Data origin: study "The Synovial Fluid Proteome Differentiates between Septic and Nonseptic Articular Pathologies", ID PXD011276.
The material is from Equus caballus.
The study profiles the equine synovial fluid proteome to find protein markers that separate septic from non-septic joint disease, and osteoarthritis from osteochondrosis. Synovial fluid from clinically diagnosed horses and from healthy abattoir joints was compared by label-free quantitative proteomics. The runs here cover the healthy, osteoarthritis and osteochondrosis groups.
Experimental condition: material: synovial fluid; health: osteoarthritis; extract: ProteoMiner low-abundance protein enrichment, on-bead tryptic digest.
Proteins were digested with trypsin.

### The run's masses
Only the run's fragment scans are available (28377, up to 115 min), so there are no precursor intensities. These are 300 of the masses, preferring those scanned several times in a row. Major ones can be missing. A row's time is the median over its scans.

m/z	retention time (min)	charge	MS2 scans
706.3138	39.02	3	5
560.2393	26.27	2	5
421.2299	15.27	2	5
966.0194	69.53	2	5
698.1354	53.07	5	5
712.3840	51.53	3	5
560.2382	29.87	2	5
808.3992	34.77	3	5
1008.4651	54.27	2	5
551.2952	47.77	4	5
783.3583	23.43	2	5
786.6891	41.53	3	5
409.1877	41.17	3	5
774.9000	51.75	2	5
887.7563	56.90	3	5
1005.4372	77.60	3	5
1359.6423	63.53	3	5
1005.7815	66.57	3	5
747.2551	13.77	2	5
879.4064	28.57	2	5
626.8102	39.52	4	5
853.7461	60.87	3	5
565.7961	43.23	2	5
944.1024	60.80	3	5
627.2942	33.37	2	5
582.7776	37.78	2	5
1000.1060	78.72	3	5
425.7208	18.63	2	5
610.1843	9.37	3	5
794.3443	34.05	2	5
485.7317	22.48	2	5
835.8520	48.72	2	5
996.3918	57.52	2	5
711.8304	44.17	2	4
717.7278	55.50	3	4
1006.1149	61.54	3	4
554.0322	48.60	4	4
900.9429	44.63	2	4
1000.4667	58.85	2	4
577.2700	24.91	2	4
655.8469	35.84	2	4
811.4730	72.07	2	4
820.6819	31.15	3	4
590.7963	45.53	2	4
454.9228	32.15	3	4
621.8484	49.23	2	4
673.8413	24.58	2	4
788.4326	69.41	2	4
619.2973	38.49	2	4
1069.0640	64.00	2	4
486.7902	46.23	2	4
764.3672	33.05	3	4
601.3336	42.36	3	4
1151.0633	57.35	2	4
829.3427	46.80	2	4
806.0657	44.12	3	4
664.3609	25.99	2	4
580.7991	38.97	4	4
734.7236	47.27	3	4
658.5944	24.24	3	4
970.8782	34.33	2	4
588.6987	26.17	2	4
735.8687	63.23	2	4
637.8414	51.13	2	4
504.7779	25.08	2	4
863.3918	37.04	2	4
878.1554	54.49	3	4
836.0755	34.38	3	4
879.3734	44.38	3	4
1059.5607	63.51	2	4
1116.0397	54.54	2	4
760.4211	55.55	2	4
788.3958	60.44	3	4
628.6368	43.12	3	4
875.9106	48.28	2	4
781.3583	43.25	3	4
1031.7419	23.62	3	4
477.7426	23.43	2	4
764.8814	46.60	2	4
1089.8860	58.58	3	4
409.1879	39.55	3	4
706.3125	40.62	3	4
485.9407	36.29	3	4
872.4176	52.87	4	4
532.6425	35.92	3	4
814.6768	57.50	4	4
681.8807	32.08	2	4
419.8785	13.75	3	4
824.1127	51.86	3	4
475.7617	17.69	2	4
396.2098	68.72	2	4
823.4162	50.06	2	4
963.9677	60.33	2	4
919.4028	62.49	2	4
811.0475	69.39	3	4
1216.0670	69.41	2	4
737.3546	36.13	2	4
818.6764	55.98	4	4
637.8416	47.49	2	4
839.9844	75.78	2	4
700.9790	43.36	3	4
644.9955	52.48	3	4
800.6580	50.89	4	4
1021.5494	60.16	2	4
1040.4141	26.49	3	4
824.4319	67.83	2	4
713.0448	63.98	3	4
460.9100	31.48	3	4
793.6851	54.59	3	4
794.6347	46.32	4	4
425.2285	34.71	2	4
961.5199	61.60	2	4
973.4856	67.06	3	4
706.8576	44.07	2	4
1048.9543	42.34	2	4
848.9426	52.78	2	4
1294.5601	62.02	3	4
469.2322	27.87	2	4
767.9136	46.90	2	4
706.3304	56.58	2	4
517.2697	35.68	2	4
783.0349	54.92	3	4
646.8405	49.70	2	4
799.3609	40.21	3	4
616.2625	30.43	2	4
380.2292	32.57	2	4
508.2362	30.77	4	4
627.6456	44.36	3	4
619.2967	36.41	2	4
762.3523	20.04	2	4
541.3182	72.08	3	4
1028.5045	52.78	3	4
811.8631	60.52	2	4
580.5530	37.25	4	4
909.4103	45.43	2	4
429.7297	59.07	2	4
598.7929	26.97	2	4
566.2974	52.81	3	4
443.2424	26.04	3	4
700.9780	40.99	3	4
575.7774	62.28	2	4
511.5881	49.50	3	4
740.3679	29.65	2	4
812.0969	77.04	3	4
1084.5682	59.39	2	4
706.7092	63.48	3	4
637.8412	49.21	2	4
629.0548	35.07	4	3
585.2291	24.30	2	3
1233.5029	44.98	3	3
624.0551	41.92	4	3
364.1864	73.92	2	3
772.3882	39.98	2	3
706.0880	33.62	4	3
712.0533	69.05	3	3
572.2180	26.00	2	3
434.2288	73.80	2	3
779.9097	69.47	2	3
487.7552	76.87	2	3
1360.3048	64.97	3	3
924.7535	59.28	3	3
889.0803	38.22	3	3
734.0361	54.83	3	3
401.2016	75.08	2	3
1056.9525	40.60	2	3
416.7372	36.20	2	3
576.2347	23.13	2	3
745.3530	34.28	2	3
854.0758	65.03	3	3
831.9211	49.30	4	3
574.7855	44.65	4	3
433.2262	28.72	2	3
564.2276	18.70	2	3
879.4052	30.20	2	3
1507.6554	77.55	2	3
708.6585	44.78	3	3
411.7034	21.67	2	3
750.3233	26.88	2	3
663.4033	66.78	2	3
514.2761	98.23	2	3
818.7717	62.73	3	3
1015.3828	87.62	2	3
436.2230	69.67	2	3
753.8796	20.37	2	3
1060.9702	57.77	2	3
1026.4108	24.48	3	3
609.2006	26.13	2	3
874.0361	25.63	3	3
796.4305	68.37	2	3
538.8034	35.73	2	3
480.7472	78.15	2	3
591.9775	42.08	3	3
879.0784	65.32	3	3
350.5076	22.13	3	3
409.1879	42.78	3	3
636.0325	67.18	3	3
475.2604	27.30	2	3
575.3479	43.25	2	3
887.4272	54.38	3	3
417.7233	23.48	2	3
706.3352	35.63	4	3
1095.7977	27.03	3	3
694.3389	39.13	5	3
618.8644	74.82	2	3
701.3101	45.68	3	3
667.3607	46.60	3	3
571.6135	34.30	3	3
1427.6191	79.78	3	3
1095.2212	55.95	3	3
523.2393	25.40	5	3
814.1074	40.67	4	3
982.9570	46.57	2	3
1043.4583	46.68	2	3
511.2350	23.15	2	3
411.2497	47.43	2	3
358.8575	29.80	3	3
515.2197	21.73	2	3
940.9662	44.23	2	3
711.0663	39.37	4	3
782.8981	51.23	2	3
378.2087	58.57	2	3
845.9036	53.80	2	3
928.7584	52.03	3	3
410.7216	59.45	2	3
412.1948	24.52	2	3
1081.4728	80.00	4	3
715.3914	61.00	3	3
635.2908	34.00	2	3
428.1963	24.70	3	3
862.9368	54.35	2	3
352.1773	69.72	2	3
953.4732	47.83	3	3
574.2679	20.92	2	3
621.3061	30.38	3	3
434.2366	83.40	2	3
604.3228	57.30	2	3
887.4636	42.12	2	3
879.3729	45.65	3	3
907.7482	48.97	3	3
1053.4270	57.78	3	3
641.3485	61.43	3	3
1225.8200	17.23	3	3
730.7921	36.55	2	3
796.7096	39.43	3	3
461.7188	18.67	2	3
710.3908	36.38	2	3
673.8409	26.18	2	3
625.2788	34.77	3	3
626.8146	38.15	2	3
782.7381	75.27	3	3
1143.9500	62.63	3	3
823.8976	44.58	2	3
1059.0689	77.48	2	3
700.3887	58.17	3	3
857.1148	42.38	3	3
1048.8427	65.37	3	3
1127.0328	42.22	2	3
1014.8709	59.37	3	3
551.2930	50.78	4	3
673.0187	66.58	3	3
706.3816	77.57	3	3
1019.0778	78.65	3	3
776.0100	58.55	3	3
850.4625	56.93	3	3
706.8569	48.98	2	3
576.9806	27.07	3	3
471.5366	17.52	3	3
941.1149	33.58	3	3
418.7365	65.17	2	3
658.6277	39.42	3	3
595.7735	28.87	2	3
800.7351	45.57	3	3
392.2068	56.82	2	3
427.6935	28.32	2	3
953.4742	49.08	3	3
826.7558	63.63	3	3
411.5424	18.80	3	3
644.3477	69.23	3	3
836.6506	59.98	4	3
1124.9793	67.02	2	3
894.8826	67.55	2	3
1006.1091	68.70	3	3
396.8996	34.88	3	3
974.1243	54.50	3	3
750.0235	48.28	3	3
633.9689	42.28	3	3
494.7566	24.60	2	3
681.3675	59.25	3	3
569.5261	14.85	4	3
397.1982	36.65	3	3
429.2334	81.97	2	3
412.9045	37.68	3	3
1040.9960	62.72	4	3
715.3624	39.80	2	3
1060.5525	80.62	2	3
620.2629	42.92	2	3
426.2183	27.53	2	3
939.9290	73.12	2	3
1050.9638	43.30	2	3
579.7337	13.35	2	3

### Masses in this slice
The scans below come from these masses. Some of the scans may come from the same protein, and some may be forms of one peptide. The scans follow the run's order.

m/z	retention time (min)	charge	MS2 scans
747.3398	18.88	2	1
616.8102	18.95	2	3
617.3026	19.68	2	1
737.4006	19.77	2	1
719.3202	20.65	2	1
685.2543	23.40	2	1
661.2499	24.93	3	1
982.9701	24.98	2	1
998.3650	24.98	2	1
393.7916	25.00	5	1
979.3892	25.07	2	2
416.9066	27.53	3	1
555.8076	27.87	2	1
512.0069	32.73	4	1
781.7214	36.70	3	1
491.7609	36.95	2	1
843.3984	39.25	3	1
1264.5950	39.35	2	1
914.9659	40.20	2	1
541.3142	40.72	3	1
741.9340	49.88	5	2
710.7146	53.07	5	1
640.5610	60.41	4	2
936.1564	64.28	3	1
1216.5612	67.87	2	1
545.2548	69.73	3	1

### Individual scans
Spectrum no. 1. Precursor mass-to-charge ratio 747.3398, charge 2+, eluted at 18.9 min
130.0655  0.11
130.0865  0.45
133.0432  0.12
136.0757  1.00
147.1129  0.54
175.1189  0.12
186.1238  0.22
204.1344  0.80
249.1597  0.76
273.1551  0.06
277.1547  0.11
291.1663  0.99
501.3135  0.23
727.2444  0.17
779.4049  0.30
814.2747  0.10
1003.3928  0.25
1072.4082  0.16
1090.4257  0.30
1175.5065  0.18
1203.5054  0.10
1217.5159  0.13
Call: YIC[Carbamidomethyl]EH[Carbamidomethyl]QDSISGK (confidence 0.50); YIC[Carbamidomethyl]E[Carbamidomethyl]HQDSISGK (confidence 0.10); YIC[Carbamidomethyl]EHQD[Carbamidomethyl]SISGK (confidence 0.05)
The site of the modification is ambiguous.
Source protein: Albumin (ALB, P35747), if the peptide is right
Fragment annotation, taking the likeliest candidate: y1 (147.1129), y2 (204.1344), y3 (291.1663), y10 (1217.5159), b2 (277.1547), b7 (1003.3928), b8 (1090.4257), b9 (1203.5054), y1-17 (130.0865), y2-18 (186.1238), y3-18 (273.1551), b8-18 (1072.4082), a2 (249.1597), immonium C(cam) (133.0432), immonium Y (136.0757)

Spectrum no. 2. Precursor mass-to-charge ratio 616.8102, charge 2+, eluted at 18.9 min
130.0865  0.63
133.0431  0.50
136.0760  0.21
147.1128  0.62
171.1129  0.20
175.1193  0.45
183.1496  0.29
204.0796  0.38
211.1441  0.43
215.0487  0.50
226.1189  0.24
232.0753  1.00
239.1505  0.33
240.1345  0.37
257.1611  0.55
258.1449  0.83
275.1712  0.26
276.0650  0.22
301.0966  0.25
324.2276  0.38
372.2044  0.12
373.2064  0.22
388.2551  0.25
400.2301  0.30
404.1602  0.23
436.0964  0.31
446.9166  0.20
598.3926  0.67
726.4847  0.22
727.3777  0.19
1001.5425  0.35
Call: AC[Carbamidomethyl]C[Carbamidomethyl]DKPLLQK (confidence 0.99)
Source protein: Albumin (ALB, P35747)
Fragment annotation: y1 (147.1128), y2 (275.1712), y3 (388.2551), y5 (598.3926), y6 (726.4847), y8 (1001.5425), b2 (232.0753), y1-17 (130.0865), y2-18 (257.1611), y2-17 (258.1449), a2 (204.0796), internal PL-28 (183.1496), internal PL (211.1441), internal C[Carbamidomethyl]D (276.0650), internal PLL (324.2276), internal C[Carbamidomethyl]DK (404.1602), internal C[Carbamidomethyl]C[Carbamidomethyl]D (436.0964), immonium C(cam) (133.0431)

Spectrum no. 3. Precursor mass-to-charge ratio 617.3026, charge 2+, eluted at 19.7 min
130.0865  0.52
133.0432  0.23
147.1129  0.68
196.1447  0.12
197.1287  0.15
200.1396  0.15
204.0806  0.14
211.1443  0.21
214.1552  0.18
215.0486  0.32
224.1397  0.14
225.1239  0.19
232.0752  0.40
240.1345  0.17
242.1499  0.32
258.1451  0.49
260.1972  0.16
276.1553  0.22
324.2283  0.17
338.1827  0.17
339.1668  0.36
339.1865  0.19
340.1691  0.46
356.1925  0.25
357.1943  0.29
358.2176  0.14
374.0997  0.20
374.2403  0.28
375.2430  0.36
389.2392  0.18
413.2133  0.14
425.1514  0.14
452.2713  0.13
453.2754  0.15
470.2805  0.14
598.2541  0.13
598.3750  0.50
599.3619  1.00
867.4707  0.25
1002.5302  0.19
Against scan 2, the neutral mass is about 0.98 Da heavier. Recurring here: that scan's b2 and y1. Shifted by that mass: that scan's y2 to 276.1553, y3 to 389.2392, y8 to 1002.5302.
Call: AC[Carbamidomethyl]C[Carbamidomethyl]DKPLLQ[Deamidated]K (confidence 0.75)
Source protein: Albumin (ALB, P35747), if the peptide is right
Fragment annotation: y1 (147.1129), y2 (276.1553), y3 (389.2392), y8 (1002.5302), b2 (232.0752), y1-17 (130.0865), y2-18 (258.1451), b3-18 (374.0997), a2 (204.0806), internal PLL (324.2283), immonium C(cam) (133.0432)

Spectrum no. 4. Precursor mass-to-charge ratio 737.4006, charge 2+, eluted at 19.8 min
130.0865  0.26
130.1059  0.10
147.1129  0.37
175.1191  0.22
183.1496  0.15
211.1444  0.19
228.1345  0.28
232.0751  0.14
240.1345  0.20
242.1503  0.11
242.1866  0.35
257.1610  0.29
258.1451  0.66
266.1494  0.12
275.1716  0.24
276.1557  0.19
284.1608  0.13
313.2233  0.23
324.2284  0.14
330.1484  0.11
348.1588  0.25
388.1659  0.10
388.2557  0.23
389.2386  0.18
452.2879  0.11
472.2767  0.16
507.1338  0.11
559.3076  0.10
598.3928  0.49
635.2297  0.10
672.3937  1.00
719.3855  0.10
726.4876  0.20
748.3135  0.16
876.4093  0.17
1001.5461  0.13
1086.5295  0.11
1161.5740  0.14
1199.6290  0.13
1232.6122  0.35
Relative to scan 2, this peptide measures about 241.18 Da heavier. Shared peaks include that scan's y1, y2, y3, y5, y6 and y8.
Call: LKAC[Carbamidomethyl]C[Carbamidomethyl]DKPLLQK (confidence 0.99)
Source protein: Albumin (ALB, P35747)
Fragment annotation: y1 (147.1129), y2 (275.1716), y3 (388.2557), y5 (598.3928), y6 (726.4876), y8 (1001.5461), y9 (1161.5740), y10 (1232.6122), b2 (242.1866), b3 (313.2233), b6 (748.3135), b7 (876.4093), b10 (1199.6290), y1-17 (130.0865), y2-18 (257.1610), y2-17 (258.1451), internal PL-28 (183.1496), internal PL (211.1444), internal AC[Carbamidomethyl] (232.0751), internal LQ (242.1503), internal PLL (324.2284), internal PLLQ (452.2879), internal AC[Carbamidomethyl]C[Carbamidomethyl]D (507.1338)

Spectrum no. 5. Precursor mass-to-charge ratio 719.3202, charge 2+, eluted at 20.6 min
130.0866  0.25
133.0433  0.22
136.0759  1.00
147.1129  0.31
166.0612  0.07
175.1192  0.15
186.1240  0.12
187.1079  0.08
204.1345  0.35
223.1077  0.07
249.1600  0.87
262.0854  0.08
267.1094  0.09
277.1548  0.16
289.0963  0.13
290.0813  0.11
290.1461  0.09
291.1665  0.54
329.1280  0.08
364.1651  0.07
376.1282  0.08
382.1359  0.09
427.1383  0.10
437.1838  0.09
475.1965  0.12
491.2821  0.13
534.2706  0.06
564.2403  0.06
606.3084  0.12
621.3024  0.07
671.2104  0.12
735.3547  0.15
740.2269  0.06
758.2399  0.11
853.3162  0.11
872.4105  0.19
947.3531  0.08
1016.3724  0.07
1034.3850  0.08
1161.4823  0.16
Call: YIC[Carbamidomethyl]EHQ[Deamidated]DSISGK (confidence 0.99)
Source protein: Albumin (ALB, P35747)
Fragment annotation: y1 (147.1129), y2 (204.1345), y3 (291.1665), y5 (491.2821), y6 (606.3084), y7 (735.3547), y8 (872.4105), y10 (1161.4823), b2 (277.1548), b3 (437.1838), b7 (947.3531), b8 (1034.3850), y1-17 (130.0866), y2-18 (186.1240), y2-17 (187.1079), b8-18 (1016.3724), a2 (249.1600), internal C[Carbamidomethyl]E-28 (262.0854), internal EH (267.1094), internal C[Carbamidomethyl]E (290.0813), internal HQ[Deamidated]D (382.1359), internal C[Carbamidomethyl]EH (427.1383), immonium C(cam) (133.0433), immonium Y (136.0759)

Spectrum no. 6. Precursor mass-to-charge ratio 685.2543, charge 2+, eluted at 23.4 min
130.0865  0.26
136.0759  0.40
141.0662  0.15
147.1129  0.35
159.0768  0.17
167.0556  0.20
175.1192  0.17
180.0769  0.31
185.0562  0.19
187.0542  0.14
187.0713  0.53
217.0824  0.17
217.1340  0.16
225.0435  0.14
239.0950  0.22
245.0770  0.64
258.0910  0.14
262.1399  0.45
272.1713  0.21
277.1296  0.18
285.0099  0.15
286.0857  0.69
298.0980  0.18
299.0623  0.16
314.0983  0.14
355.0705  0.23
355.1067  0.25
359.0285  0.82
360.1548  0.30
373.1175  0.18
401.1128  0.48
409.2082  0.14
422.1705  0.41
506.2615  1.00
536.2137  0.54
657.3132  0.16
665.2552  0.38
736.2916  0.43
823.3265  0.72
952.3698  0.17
Call: C[Carbamidomethyl]AADESAENC[Carbamidomethyl]DK (confidence 0.99)
Source protein: Albumin (ALB, P35747)
Fragment annotation: y1 (147.1129), y2 (262.1399), y3 (422.1705), y4 (536.2137), y5 (665.2552), y6 (736.2916), y7 (823.3265), y8 (952.3698), y1-17 (130.0865)

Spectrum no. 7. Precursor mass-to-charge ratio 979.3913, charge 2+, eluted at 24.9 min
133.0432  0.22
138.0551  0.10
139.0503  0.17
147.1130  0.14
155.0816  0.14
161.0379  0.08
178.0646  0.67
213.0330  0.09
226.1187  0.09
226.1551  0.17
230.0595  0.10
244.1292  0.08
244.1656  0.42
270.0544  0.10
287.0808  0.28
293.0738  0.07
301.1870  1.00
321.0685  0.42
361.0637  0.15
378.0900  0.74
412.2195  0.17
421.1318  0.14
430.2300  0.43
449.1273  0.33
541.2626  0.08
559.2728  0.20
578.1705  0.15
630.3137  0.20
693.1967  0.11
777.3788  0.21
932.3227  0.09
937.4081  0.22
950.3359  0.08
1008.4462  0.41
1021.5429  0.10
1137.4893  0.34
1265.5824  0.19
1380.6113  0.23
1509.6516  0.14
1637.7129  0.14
Call: C[Carbamidomethyl]C[Carbamidomethyl]GAEDKEAC[Carbamidomethyl]FAEEGPK (confidence 0.99)
Source protein: a variant or close relative of Albumin (ALB, P35747)
Fragment annotation: y1 (147.1130), y2 (244.1656), y3 (301.1870), y4 (430.2300), y5 (559.2728), y6 (630.3137), y7 (777.3788), y8 (937.4081), y9 (1008.4462), y10 (1137.4893), y11 (1265.5824), y12 (1380.6113), y13 (1509.6516), y15 (1637.7129), b2 (321.0685), b3 (378.0900), b4 (449.1273), b5 (578.1705), b6 (693.1967), b8 (950.3359), y2-18 (226.1551), y4-18 (412.2195), y5-18 (541.2626), b8-18 (932.3227), a1 (133.0432), a2 (293.0738), a4 (421.1318), internal GP (155.0816), internal DK (244.1292)

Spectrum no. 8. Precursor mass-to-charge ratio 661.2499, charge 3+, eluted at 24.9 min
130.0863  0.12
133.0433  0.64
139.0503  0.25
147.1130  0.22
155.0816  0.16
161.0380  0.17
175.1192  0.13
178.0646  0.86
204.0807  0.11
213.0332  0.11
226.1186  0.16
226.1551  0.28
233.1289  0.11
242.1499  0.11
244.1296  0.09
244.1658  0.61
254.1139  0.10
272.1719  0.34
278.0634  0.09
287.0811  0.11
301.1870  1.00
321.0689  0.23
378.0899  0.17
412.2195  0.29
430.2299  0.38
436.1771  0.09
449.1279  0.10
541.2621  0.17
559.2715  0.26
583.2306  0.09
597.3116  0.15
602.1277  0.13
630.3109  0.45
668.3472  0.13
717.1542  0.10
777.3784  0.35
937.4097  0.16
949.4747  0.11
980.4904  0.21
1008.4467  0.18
Relative to scan 7, this peptide measures about 23.96 Da heavier. Shared peaks include that scan's y2, y3, y4, y5, y6, y7, y8 and y9. Moved by the same mass: that scan's b5 to 602.1277, b6 to 717.1542.
Call: C[Carbamidomethyl]C[Carbamidomethyl]GAEDKEAC[Carbamidomethyl]FAEEGPK + an aluminium ion in place of three protons (+23.958 Da) (site open) (confidence 0.90)
Source protein: a variant or close relative of Albumin (ALB, P35747)
Fragment annotation: y1 (147.1130), y2 (244.1658), y3 (301.1870), y4 (430.2299), y5 (559.2715), y6 (630.3109), y7 (777.3784), y8 (937.4097), y9 (1008.4467), b2 (321.0689), b3 (378.0899), b4 (449.1279), b5 (602.1277), b6 (717.1542), y1-17 (130.0863), y2-18 (226.1551), y4-18 (412.2195), y5-18 (541.2621), a1 (133.0433), internal GP (155.0816), internal DK (244.1296)

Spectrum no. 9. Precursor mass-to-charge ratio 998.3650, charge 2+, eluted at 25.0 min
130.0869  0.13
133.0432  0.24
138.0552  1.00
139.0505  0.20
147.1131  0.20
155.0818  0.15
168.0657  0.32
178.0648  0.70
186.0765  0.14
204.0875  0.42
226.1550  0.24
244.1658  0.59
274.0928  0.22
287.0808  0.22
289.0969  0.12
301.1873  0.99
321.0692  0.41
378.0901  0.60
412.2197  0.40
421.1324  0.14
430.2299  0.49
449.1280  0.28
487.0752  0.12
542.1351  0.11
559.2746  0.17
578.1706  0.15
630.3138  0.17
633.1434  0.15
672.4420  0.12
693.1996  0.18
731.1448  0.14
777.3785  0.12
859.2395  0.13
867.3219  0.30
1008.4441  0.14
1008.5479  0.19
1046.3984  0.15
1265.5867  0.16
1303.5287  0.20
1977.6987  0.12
Against scan 7, this peptide measures about 37.95 Da heavier. Recurring here: that scan's y2, y3, y4, y5, y6, y7, y9 and y11. Shifted by that mass: that scan's b6 to 731.1448.
Call: C[Carbamidomethyl]C[Carbamidomethyl]GAEDKEAC[Carbamidomethyl]FAEEGPK + a calcium ion in place of two protons (+37.947 Da) (site open) (confidence 0.90)
Source protein: a variant or close relative of Albumin (ALB, P35747)
Fragment annotation: y1 (147.1131), y2 (244.1658), y3 (301.1873), y4 (430.2299), y5 (559.2746), y6 (630.3138), y7 (777.3785), y9 (1008.4441), y11 (1265.5867), b2 (321.0692), b3 (378.0901), b4 (449.1280), b5 (578.1706), b6 (731.1448), b7 (859.2395), y1-17 (130.0869), y2-18 (226.1550), y4-18 (412.2197), a1 (133.0432), a4 (421.1324), internal GP (155.0818), internal C[Carbamidomethyl]GA (289.0969)

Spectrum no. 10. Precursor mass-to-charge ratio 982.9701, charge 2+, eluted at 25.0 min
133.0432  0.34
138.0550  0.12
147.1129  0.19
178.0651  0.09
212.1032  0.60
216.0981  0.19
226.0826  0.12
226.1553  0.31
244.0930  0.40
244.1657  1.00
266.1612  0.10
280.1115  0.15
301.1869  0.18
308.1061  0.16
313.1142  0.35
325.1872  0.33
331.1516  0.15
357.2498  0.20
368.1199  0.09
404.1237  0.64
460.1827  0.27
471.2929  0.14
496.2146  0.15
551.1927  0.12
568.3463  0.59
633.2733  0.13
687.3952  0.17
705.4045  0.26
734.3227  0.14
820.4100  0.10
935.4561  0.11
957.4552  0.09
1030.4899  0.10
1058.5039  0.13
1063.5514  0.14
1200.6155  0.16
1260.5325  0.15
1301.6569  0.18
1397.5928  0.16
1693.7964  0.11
Call: NEC[Carbamidomethyl]FLTHKDDHPNLPK (confidence 0.99)
Source protein: Albumin (ALB, P35747)
Fragment annotation: y1 (147.1129), y2 (244.1657), y3 (357.2498), y4 (471.2929), y5 (568.3463), y6 (705.4045), y8 (935.4561), y9 (1063.5514), y10 (1200.6155), y11 (1301.6569), b2 (244.0930), b3 (404.1237), b4 (551.1927), b10 (1260.5325), b11 (1397.5928), y2-18 (226.1553), b2-18 (226.0826), a2 (216.0981), internal PN (212.1032), internal HK (266.1612), internal C[Carbamidomethyl]F-28 (280.1115), internal C[Carbamidomethyl]F (308.1061), internal PNL (325.1872), internal DDH (368.1199), internal HKDD (496.2146), immonium C(cam) (133.0432)

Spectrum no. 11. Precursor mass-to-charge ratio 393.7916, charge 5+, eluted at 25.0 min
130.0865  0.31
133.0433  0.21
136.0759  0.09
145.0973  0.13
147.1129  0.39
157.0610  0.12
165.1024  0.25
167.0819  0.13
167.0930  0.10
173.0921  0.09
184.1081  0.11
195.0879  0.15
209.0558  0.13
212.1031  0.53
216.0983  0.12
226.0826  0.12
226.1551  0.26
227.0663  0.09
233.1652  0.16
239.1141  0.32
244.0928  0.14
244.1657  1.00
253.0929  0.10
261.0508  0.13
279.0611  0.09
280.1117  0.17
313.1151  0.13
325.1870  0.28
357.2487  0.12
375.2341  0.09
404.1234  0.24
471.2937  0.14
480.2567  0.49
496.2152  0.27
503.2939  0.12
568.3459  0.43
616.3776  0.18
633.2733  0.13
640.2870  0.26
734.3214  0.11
The same neutral mass as scan 10, at another charge and at about the same time. Shared peaks include that scan's b2, b3, y1, y2, y3, y4 and y5.
Call: NEC[Carbamidomethyl]FLTHKDDHPNLPK (confidence 0.90)
Source protein: Albumin (ALB, P35747)
Fragment annotation: y1 (147.1129), y2 (244.1657), y3 (357.2487), y4 (471.2937), y5 (568.3459), b2 (244.0928), b3 (404.1234), y1-17 (130.0865), y2-18 (226.1551), b2-18 (226.0826), b2-17 (227.0663), a2 (216.0983), internal PNL (325.1870), internal HKDD (496.2152), immonium C(cam) (133.0433)

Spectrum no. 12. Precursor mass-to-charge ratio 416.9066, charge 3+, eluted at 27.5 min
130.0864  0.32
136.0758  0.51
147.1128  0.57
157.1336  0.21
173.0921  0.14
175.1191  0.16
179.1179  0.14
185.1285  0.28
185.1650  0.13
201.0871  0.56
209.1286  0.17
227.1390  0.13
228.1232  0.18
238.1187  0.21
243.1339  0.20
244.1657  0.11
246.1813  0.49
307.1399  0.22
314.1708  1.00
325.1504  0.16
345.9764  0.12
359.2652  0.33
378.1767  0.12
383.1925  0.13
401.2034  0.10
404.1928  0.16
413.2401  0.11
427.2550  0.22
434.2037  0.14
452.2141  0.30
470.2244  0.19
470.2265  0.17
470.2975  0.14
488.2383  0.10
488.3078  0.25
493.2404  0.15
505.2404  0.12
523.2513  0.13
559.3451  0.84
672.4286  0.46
Call: K[Hex]QSALAELVK (confidence 0.90)
Source protein: Albumin (ALB, P35747)
Fragment annotation: y1 (147.1128), y2 (246.1813), y3 (359.2652), y4 (488.3078), y5 (559.3451), y6 (672.4286), y1-17 (130.0864), y4-18 (470.2975), b2-18 (401.2034), b3-18 (488.2383), internal LAE (314.1708), internal AELV (413.2401), internal LAEL (427.2550)

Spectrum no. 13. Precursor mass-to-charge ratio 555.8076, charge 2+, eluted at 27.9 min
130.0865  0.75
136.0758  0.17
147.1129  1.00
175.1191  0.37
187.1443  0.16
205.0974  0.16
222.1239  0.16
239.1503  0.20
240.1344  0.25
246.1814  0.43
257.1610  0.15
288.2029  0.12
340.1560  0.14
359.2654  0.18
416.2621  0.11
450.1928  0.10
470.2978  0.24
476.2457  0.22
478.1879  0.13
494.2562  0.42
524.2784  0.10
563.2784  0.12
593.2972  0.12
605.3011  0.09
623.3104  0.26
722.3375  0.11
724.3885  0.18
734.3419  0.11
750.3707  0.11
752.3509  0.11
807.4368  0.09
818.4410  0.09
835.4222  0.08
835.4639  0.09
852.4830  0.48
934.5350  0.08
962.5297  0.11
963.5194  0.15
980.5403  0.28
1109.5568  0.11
Call: KQSALAELVK and an aluminium ion in place of three protons (+23.958 Da), position not fixed by the fragments (confidence 0.40)
Source protein: Albumin (ALB, P35747), if the peptide is right
Fragment annotation: y1 (147.1129), y2 (246.1814), y3 (359.2654), b2 (257.1610), b7 (752.3509), y1-17 (130.0865), y4-18 (494.2562), b2-18 (239.1503), b2-17 (240.1344), b7-18 (734.3419)

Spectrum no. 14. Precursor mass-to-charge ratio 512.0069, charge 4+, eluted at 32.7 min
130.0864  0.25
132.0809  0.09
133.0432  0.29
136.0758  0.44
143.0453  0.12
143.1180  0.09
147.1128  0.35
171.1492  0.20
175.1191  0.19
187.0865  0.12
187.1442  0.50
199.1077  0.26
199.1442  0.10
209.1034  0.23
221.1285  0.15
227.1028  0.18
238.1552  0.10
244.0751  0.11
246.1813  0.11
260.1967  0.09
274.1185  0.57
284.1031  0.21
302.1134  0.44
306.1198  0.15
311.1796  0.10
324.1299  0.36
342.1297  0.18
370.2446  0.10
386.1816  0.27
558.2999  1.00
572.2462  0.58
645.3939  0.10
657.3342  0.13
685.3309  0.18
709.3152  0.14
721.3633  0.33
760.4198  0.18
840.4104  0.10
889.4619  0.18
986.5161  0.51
Call: TFHADIC[Carbamidomethyl]TLPEDEKQIK (confidence 0.99)
Source protein: Albumin (ALB, P35747)
Fragment annotation: y1 (147.1128), y2 (260.1967), y5 (645.3939), y6 (760.4198), y7 (889.4619), y8 (986.5161), b3 (386.1816), b5 (572.2462), b6 (685.3309), y1-17 (130.0864), y3-18 (370.2446), a2 (221.1285), a6 (657.3342), internal HAD (324.1299), internal PED (342.1297), immonium C(cam) (133.0432)

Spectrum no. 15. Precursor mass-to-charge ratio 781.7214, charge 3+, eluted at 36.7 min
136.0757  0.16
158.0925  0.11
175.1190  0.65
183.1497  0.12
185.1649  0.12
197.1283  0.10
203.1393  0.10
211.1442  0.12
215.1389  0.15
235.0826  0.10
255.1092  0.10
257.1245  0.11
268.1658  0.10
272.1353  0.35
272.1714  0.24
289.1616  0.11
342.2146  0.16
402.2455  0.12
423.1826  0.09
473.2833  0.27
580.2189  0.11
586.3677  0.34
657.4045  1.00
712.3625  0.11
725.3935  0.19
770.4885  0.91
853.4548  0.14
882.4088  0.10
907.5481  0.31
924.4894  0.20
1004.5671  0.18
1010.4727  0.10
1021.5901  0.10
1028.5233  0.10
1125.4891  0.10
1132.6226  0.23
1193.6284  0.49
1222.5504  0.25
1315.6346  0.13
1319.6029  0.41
Call: LPESERLPC[Carbamidomethyl]SENHLALALNR + an aluminium ion in place of three protons (+23.958 Da) (site open) (confidence 0.90)
Source protein: Albumin (ALB, P35747)
Fragment annotation: y1 (175.1190), y2 (289.1616), y3 (402.2455), y4 (473.2833), y5 (586.3677), y6 (657.4045), y7 (770.4885), y8 (907.5481), y9 (1021.5901), b2 (211.1442), b5 (580.2189), y1-17 (158.0925), y2-17 (272.1353), y9-17 (1004.5671), y10-18 (1132.6226), a2 (183.1497)

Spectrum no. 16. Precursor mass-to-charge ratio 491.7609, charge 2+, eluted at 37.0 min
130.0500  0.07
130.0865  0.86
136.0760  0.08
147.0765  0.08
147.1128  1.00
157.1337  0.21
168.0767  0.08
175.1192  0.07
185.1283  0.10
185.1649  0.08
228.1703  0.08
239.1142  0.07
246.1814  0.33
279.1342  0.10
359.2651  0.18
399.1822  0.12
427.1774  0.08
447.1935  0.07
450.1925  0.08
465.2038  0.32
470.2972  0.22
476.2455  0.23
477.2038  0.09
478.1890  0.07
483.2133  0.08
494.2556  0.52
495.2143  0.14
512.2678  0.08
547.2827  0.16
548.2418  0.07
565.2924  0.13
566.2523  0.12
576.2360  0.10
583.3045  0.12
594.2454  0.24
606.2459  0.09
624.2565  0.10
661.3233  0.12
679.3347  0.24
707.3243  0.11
Against scan 12, the neutral mass is about 266.19 Da lighter. Shared peaks include scan 12's y1, y2 and y3.
Call: QSALAELVK plus an aluminium ion in place of three protons (+23.958 Da), site not determined (confidence 0.90)
Source protein: Albumin (ALB, P35747)
Fragment annotation: y1 (147.1128), y2 (246.1814), y3 (359.2651), y4 (512.2678), y5 (583.3045), b6 (624.2565), y1-17 (130.0865), y2-18 (228.1703), y4-18 (494.2556), y5-18 (565.2924), b6-18 (606.2459), internal AL-28 (157.1337), internal AL (185.1283)

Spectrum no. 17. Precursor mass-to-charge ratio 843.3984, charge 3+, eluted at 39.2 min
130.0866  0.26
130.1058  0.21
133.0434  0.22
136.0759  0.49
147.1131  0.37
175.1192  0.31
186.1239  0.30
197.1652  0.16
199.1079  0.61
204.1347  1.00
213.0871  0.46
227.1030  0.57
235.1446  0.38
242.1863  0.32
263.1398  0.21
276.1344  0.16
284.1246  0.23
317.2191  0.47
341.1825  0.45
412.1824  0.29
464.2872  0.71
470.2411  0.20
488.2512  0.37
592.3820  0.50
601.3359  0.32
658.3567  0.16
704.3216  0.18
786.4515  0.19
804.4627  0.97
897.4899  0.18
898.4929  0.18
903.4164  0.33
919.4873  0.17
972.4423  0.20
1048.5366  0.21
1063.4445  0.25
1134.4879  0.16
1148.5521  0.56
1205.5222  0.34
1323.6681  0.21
Call: LKPEPDAQC[Carbamidomethyl]AAFQEDPDKFLGK, carrying an aluminium ion in place of three protons (+23.958 Da) at an undetermined site (confidence 0.90)
Source protein: Albumin (ALB, P35747)
Fragment annotation: y1 (147.1131), y2 (204.1347), y3 (317.2191), y4 (464.2872), y5 (592.3820), y7 (804.4627), y8 (919.4873), y9 (1048.5366), y11 (1323.6681), b2 (242.1863), b6 (704.3216), b8 (903.4164), b9 (1063.4445), b10 (1134.4879), b11 (1205.5222), y1-17 (130.0866), y2-18 (186.1239), y7-18 (786.4515), internal PE-28 (199.1079), internal DP (213.0871), internal PE (227.1030), internal FQ (276.1344), internal PDK (341.1825), internal PDKF (488.2512), internal PDKFL (601.3359), internal PDKFLG (658.3567), immonium C(cam) (133.0434)

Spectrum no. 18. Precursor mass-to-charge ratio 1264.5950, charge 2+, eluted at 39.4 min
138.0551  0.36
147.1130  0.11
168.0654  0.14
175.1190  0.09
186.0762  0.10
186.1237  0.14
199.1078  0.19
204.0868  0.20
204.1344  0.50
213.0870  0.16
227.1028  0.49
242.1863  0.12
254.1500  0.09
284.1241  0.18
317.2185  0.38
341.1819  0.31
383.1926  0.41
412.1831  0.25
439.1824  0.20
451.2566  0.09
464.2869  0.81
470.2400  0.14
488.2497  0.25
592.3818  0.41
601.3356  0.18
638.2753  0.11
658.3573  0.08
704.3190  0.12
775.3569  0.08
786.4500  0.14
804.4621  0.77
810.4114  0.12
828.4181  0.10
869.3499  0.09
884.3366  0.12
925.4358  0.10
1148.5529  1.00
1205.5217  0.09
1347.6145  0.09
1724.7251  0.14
Call: LKPEPDAQC[Carbamidomethyl]AAFQEDPDKFLGK, carrying an aluminium ion in place of three protons (+23.958 Da) at an undetermined site (confidence 0.40)
Source protein: Albumin (ALB, P35747), if the peptide is right
Fragment annotation: y1 (147.1130), y2 (204.1344), y3 (317.2185), y4 (464.2869), y5 (592.3818), y7 (804.4621), b2 (242.1863), b6 (704.3190), b7 (775.3569), b11 (1205.5217), b15 (1724.7251), y2-18 (186.1237), y7-18 (786.4500), b4-17 (451.2566), internal PDK (341.1819), internal PDKF (488.2497), internal PDKFL (601.3356), internal PDKFLG (658.3573)

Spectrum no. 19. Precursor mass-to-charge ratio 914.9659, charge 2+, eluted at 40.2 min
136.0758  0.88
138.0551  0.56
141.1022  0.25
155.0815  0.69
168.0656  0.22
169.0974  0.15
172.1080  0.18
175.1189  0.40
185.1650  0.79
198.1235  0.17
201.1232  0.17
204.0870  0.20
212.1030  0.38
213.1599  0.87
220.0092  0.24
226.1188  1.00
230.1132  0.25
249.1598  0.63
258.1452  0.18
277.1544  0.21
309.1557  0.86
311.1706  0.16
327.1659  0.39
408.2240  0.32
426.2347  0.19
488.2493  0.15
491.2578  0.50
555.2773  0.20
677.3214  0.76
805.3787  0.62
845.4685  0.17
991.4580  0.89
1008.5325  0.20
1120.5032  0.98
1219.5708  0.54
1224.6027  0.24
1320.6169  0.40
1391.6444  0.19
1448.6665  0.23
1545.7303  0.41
Call: LVAPGATVEWQGESGATR (confidence 0.99)
Source protein: ADAM metallopeptidase with thrombospondin type 1 motif 2 (ADAMTS2, A0A9L0T9G9)
Fragment annotation: y1 (175.1189), y5 (491.2578), y7 (677.3214), y8 (805.3787), y9 (991.4580), y10 (1120.5032), y11 (1219.5708), y12 (1320.6169), y13 (1391.6444), y14 (1448.6665), y15 (1545.7303), b2 (213.1599), a2 (185.1650), internal AP-28 (141.1022), internal PG (155.0815), internal AP (169.0974), internal TV (201.1232), internal GAT-18 (212.1030), internal APG (226.1188), internal GAT (230.1132), internal PGAT (327.1659), internal PGATV (426.2347), internal PGATVE (555.2773)

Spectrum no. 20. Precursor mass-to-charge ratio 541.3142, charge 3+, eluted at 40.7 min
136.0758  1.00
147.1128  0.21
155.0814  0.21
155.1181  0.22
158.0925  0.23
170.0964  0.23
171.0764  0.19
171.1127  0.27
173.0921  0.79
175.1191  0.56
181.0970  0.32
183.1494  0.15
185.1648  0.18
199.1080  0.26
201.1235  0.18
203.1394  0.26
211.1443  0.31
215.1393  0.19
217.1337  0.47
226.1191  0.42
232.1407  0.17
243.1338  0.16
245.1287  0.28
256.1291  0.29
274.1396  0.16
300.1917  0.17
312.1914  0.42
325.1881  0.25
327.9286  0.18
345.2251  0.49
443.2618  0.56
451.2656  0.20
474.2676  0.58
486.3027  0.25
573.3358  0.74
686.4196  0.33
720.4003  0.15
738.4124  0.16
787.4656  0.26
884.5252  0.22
Call: [Delta:H(2)C(2)]-KAPQVSTPTLVEIGR (confidence 0.90)
Source protein: Albumin (ALB, P35747)
Fragment annotation: y1 (175.1191), y2 (232.1407), y3 (345.2251), y4 (474.2676), y5 (573.3358), y6 (686.4196), y7 (787.4656), y8 (884.5252), b1 (155.1181), b4 (451.2656), b7 (738.4124), y1-17 (158.0925), b4-18^2 (217.1337), b7-18 (720.4003), internal PTL (312.1914), internal PQV (325.1881)

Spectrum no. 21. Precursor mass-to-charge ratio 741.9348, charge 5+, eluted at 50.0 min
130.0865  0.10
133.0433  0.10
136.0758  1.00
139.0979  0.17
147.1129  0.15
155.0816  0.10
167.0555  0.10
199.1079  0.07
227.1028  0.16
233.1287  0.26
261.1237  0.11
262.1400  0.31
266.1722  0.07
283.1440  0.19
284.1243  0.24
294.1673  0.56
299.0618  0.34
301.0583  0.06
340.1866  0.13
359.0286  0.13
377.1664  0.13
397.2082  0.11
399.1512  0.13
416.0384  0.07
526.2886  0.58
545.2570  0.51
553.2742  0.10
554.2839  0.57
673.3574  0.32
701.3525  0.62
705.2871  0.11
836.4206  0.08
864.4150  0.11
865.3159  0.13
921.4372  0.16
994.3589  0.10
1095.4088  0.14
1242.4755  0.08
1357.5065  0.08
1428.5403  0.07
Call: RHPYFYGPELLFHAEEYKADFTEC[Carbamidomethyl]C[Carbamidomethyl]PADDK (confidence 0.99)
Source protein: Albumin (ALB, P35747)
Fragment annotation: y1 (147.1129), y2 (262.1400), y3 (377.1664), y5 (545.2570), y6 (705.2871), y7 (865.3159), y8 (994.3589), y9 (1095.4088), y10 (1242.4755), y11 (1357.5065), y12 (1428.5403), b2 (294.1673), b4 (554.2839), b5 (701.3525), b6 (864.4150), b7 (921.4372), y1-17 (130.0865), a2 (266.1722), a4 (526.2886), a5 (673.3574), a6 (836.4206), internal GP (155.0816), internal PE-28 (199.1079), internal PE (227.1028), internal PY-28 (233.1287), internal PY (261.1237), internal GPE (284.1243), internal PEL (340.1866), internal GPEL (397.2082), internal PADD (399.1512), immonium C(cam) (133.0433), immonium Y (136.0758)

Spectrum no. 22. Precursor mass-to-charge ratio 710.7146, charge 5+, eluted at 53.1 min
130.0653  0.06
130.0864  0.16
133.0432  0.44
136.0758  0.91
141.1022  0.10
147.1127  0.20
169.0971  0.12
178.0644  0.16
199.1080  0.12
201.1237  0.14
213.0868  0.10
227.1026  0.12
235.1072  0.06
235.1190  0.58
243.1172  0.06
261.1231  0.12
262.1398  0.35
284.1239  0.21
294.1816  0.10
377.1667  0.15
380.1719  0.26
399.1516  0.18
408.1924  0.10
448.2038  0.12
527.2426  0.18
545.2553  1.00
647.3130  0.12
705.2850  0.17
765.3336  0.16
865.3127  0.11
Relative to scan 21, this peptide measures about 156.10 Da lighter. Shared peaks include that scan's y1, y2, y3, y6 and y7. Shifted by that mass: that scan's b5 to 545.2553 (b4 here), b7 to 765.3336 (b6 here).
Call: HPYFYGPELLFHAEEYKADFTEC[Carbamidomethyl]C[Carbamidomethyl]PADDK (confidence 0.90)
Source protein: Albumin (ALB, P35747)
Fragment annotation: y1 (147.1127), y2 (262.1398), y3 (377.1667), y4 (448.2038), y6 (705.2850), y7 (865.3127), b2 (235.1190), b4 (545.2553), b6 (765.3336), y1-17 (130.0864), b3-18 (380.1719), b4-18 (527.2426), internal PA-28 (141.1022), internal PA (169.0971), internal PE-28 (199.1080), internal PE (227.1026), internal PY (261.1231), internal GPE (284.1239), internal PADD (399.1516), internal PYF (408.1924), immonium C(cam) (133.0432), immonium Y (136.0758)

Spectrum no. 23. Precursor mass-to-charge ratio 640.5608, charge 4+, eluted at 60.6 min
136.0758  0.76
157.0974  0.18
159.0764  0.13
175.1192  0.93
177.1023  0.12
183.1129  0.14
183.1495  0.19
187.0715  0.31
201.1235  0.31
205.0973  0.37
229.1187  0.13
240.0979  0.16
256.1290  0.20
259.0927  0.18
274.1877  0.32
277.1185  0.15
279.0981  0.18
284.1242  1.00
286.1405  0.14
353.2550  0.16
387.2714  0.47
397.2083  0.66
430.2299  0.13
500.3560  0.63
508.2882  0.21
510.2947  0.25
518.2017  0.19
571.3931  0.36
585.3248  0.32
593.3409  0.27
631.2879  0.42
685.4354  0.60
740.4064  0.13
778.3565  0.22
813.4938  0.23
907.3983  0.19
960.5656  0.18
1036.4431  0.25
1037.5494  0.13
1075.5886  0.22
Call: KNC[Carbamidomethyl]DLFEEVGEYDFQNALIVR (confidence 0.99)
Source protein: Albumin (ALB, P35747)
Fragment annotation: y1 (175.1192), y2 (274.1877), y3 (387.2714), y4 (500.3560), y5 (571.3931), y6 (685.4354), y7 (813.4938), y8 (960.5656), y9 (1075.5886), b4 (518.2017), b5 (631.2879), b6 (778.3565), b7 (907.3983), b8 (1036.4431), internal VG (157.0974), internal GE-28 (159.0764), internal GE (187.0715), internal DL-28 (201.1235), internal DL (229.1187), internal EE (259.0927), internal FE (277.1185), internal YD (279.0981), internal EVG (286.1405), immonium Y (136.0758)

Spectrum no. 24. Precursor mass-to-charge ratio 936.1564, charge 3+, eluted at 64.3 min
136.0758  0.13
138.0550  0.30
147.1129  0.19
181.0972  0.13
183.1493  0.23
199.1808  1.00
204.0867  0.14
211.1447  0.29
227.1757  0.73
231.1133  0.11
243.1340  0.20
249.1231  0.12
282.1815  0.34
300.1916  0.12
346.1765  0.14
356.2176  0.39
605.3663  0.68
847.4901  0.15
Call: LLEFPLALKDC[Carbamidomethyl]EEC[Carbamidomethyl]IQLEPTFIK (confidence 0.60)
Source protein: Stress-induced-phosphoprotein 1 (STIP1, F7E1X2), if the peptide is right
Fragment annotation: y1 (147.1129), y5 (605.3663), y7 (847.4901), b2 (227.1757), b3 (356.2176), a2 (199.1808), internal PL-28 (183.1493), internal PL (211.1447), internal TF-18 (231.1133), internal LE (243.1340), internal TF (249.1231), internal PLA (282.1815), internal PTF (346.1765)

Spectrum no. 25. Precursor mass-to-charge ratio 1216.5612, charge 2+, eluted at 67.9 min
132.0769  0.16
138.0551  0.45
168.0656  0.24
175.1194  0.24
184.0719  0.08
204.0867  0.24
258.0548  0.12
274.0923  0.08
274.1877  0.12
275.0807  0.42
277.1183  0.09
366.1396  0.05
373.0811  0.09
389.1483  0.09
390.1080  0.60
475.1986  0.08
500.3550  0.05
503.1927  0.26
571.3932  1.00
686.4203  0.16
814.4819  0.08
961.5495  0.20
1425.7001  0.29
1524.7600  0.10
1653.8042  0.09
Relative to scan 23, the neutral mass is about 127.11 Da lighter. Recurring here: that scan's y1, y2, y4 and y5.
Call: NC[Carbamidomethyl]DLFEEVGEYDFQN[Deamidated]ALIVR (confidence 0.99)
Source protein: Albumin (ALB, P35747)
Fragment annotation: y1 (175.1194), y2 (274.1877), y4 (500.3550), y5 (571.3932), y6 (686.4203), y7 (814.4819), y8 (961.5495), y12 (1425.7001), y13 (1524.7600), y14 (1653.8042), b2 (275.0807), b3 (390.1080), b4 (503.1927), b2-17 (258.0548), b3-17 (373.0811), a4 (475.1986), internal FE (277.1183), internal C[Carbamidomethyl]DL (389.1483)

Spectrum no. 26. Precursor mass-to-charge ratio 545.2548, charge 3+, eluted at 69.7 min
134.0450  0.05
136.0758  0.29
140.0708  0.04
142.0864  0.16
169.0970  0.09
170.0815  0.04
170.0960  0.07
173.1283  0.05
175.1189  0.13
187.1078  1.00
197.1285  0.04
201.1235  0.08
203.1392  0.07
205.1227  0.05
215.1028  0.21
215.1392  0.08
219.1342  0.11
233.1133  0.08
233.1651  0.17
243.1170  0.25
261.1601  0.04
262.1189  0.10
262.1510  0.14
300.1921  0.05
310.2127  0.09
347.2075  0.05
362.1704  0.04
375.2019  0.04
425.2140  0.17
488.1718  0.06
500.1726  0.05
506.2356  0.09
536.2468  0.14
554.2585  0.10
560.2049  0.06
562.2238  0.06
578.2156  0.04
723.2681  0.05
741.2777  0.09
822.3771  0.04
Call: DVFLGTFLYEYSR with an aluminium ion in place of three protons (+23.958 Da) (unlocalised) (confidence 0.90)
Source protein: Albumin (ALB, P35747)
Fragment annotation: y1 (175.1189), y2 (262.1510), y3 (425.2140), y4 (578.2156), y5 (741.2777), b2 (215.1028), b3 (362.1704), y4-18 (560.2049), y5-18 (723.2681), a2 (187.1078), internal FL-28 (233.1651), internal FL (261.1601), immonium Y (136.0758)

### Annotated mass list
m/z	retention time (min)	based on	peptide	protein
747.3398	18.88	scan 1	YIC[Carbamidomethyl]EH[Carbamidomethyl]QDSISGK (uncertain)	ALB, if the peptide is right
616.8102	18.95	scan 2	AC[Carbamidomethyl]C[Carbamidomethyl]DKPLLQK	ALB
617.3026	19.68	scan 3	AC[Carbamidomethyl]C[Carbamidomethyl]DKPLLQ[Deamidated]K (uncertain)	ALB, if the peptide is right
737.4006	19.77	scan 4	LKAC[Carbamidomethyl]C[Carbamidomethyl]DKPLLQK	ALB
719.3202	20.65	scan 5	YIC[Carbamidomethyl]EHQ[Deamidated]DSISGK	ALB
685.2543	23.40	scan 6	C[Carbamidomethyl]AADESAENC[Carbamidomethyl]DK	ALB
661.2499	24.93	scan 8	C[Carbamidomethyl]C[Carbamidomethyl]GAEDKEAC[Carbamidomethyl]FAEEGPK + an aluminium ion in place of three protons (+23.958 Da) (site open)	a variant or close relative of ALB
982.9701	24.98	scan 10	NEC[Carbamidomethyl]FLTHKDDHPNLPK	ALB
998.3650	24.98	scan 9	C[Carbamidomethyl]C[Carbamidomethyl]GAEDKEAC[Carbamidomethyl]FAEEGPK with a calcium ion in place of two protons (+37.947 Da); the site is not settled	a variant or close relative of ALB
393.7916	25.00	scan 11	NEC[Carbamidomethyl]FLTHKDDHPNLPK	ALB
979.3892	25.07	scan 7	C[Carbamidomethyl]C[Carbamidomethyl]GAEDKEAC[Carbamidomethyl]FAEEGPK	a variant or close relative of ALB
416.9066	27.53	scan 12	K[Hex]QSALAELVK	ALB
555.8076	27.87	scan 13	KQSALAELVK plus an aluminium ion in place of three protons (+23.958 Da), site not determined (only a guess)	ALB, if the peptide is right
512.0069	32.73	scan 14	TFHADIC[Carbamidomethyl]TLPEDEKQIK	ALB
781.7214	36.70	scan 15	LPESERLPC[Carbamidomethyl]SENHLALALNR with an aluminium ion in place of three protons (+23.958 Da); the site is not settled	ALB
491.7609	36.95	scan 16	QSALAELVK, carrying an aluminium ion in place of three protons (+23.958 Da) at an undetermined site	ALB
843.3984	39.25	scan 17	LKPEPDAQC[Carbamidomethyl]AAFQEDPDKFLGK + an aluminium ion in place of three protons (+23.958 Da) (site open)	ALB
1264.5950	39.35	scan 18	LKPEPDAQC[Carbamidomethyl]AAFQEDPDKFLGK + an aluminium ion in place of three protons (+23.958 Da) (site open) (only a guess)	ALB, if the peptide is right
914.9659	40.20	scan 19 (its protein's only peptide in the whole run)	LVAPGATVEWQGESGATR	ADAMTS2 (rests on one peptide)
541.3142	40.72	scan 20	[Delta:H(2)C(2)]-KAPQVSTPTLVEIGR	ALB
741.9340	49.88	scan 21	RHPYFYGPELLFHAEEYKADFTEC[Carbamidomethyl]C[Carbamidomethyl]PADDK	ALB
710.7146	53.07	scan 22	HPYFYGPELLFHAEEYKADFTEC[Carbamidomethyl]C[Carbamidomethyl]PADDK	ALB
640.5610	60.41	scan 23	KNC[Carbamidomethyl]DLFEEVGEYDFQNALIVR	ALB
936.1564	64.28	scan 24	LLEFPLALKDC[Carbamidomethyl]EEC[Carbamidomethyl]IQLEPTFIK (uncertain)	STIP1, if the peptide is right
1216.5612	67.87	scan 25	NC[Carbamidomethyl]DLFEEVGEYDFQN[Deamidated]ALIVR	ALB
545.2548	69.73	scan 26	DVFLGTFLYEYSR and an aluminium ion in place of three protons (+23.958 Da), position not fixed by the fragments	ALB

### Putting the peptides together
- Scans 2, 4, 5, 6, 7, 8, 9, 10, 11, 12, 14, 15, 16, 17, 20, 21, 22, 23, 25 and 26: 17 peptides of Albumin (ALB, P35747) or of its close relatives. Scans 1, 3, 13 and 18 may belong here too.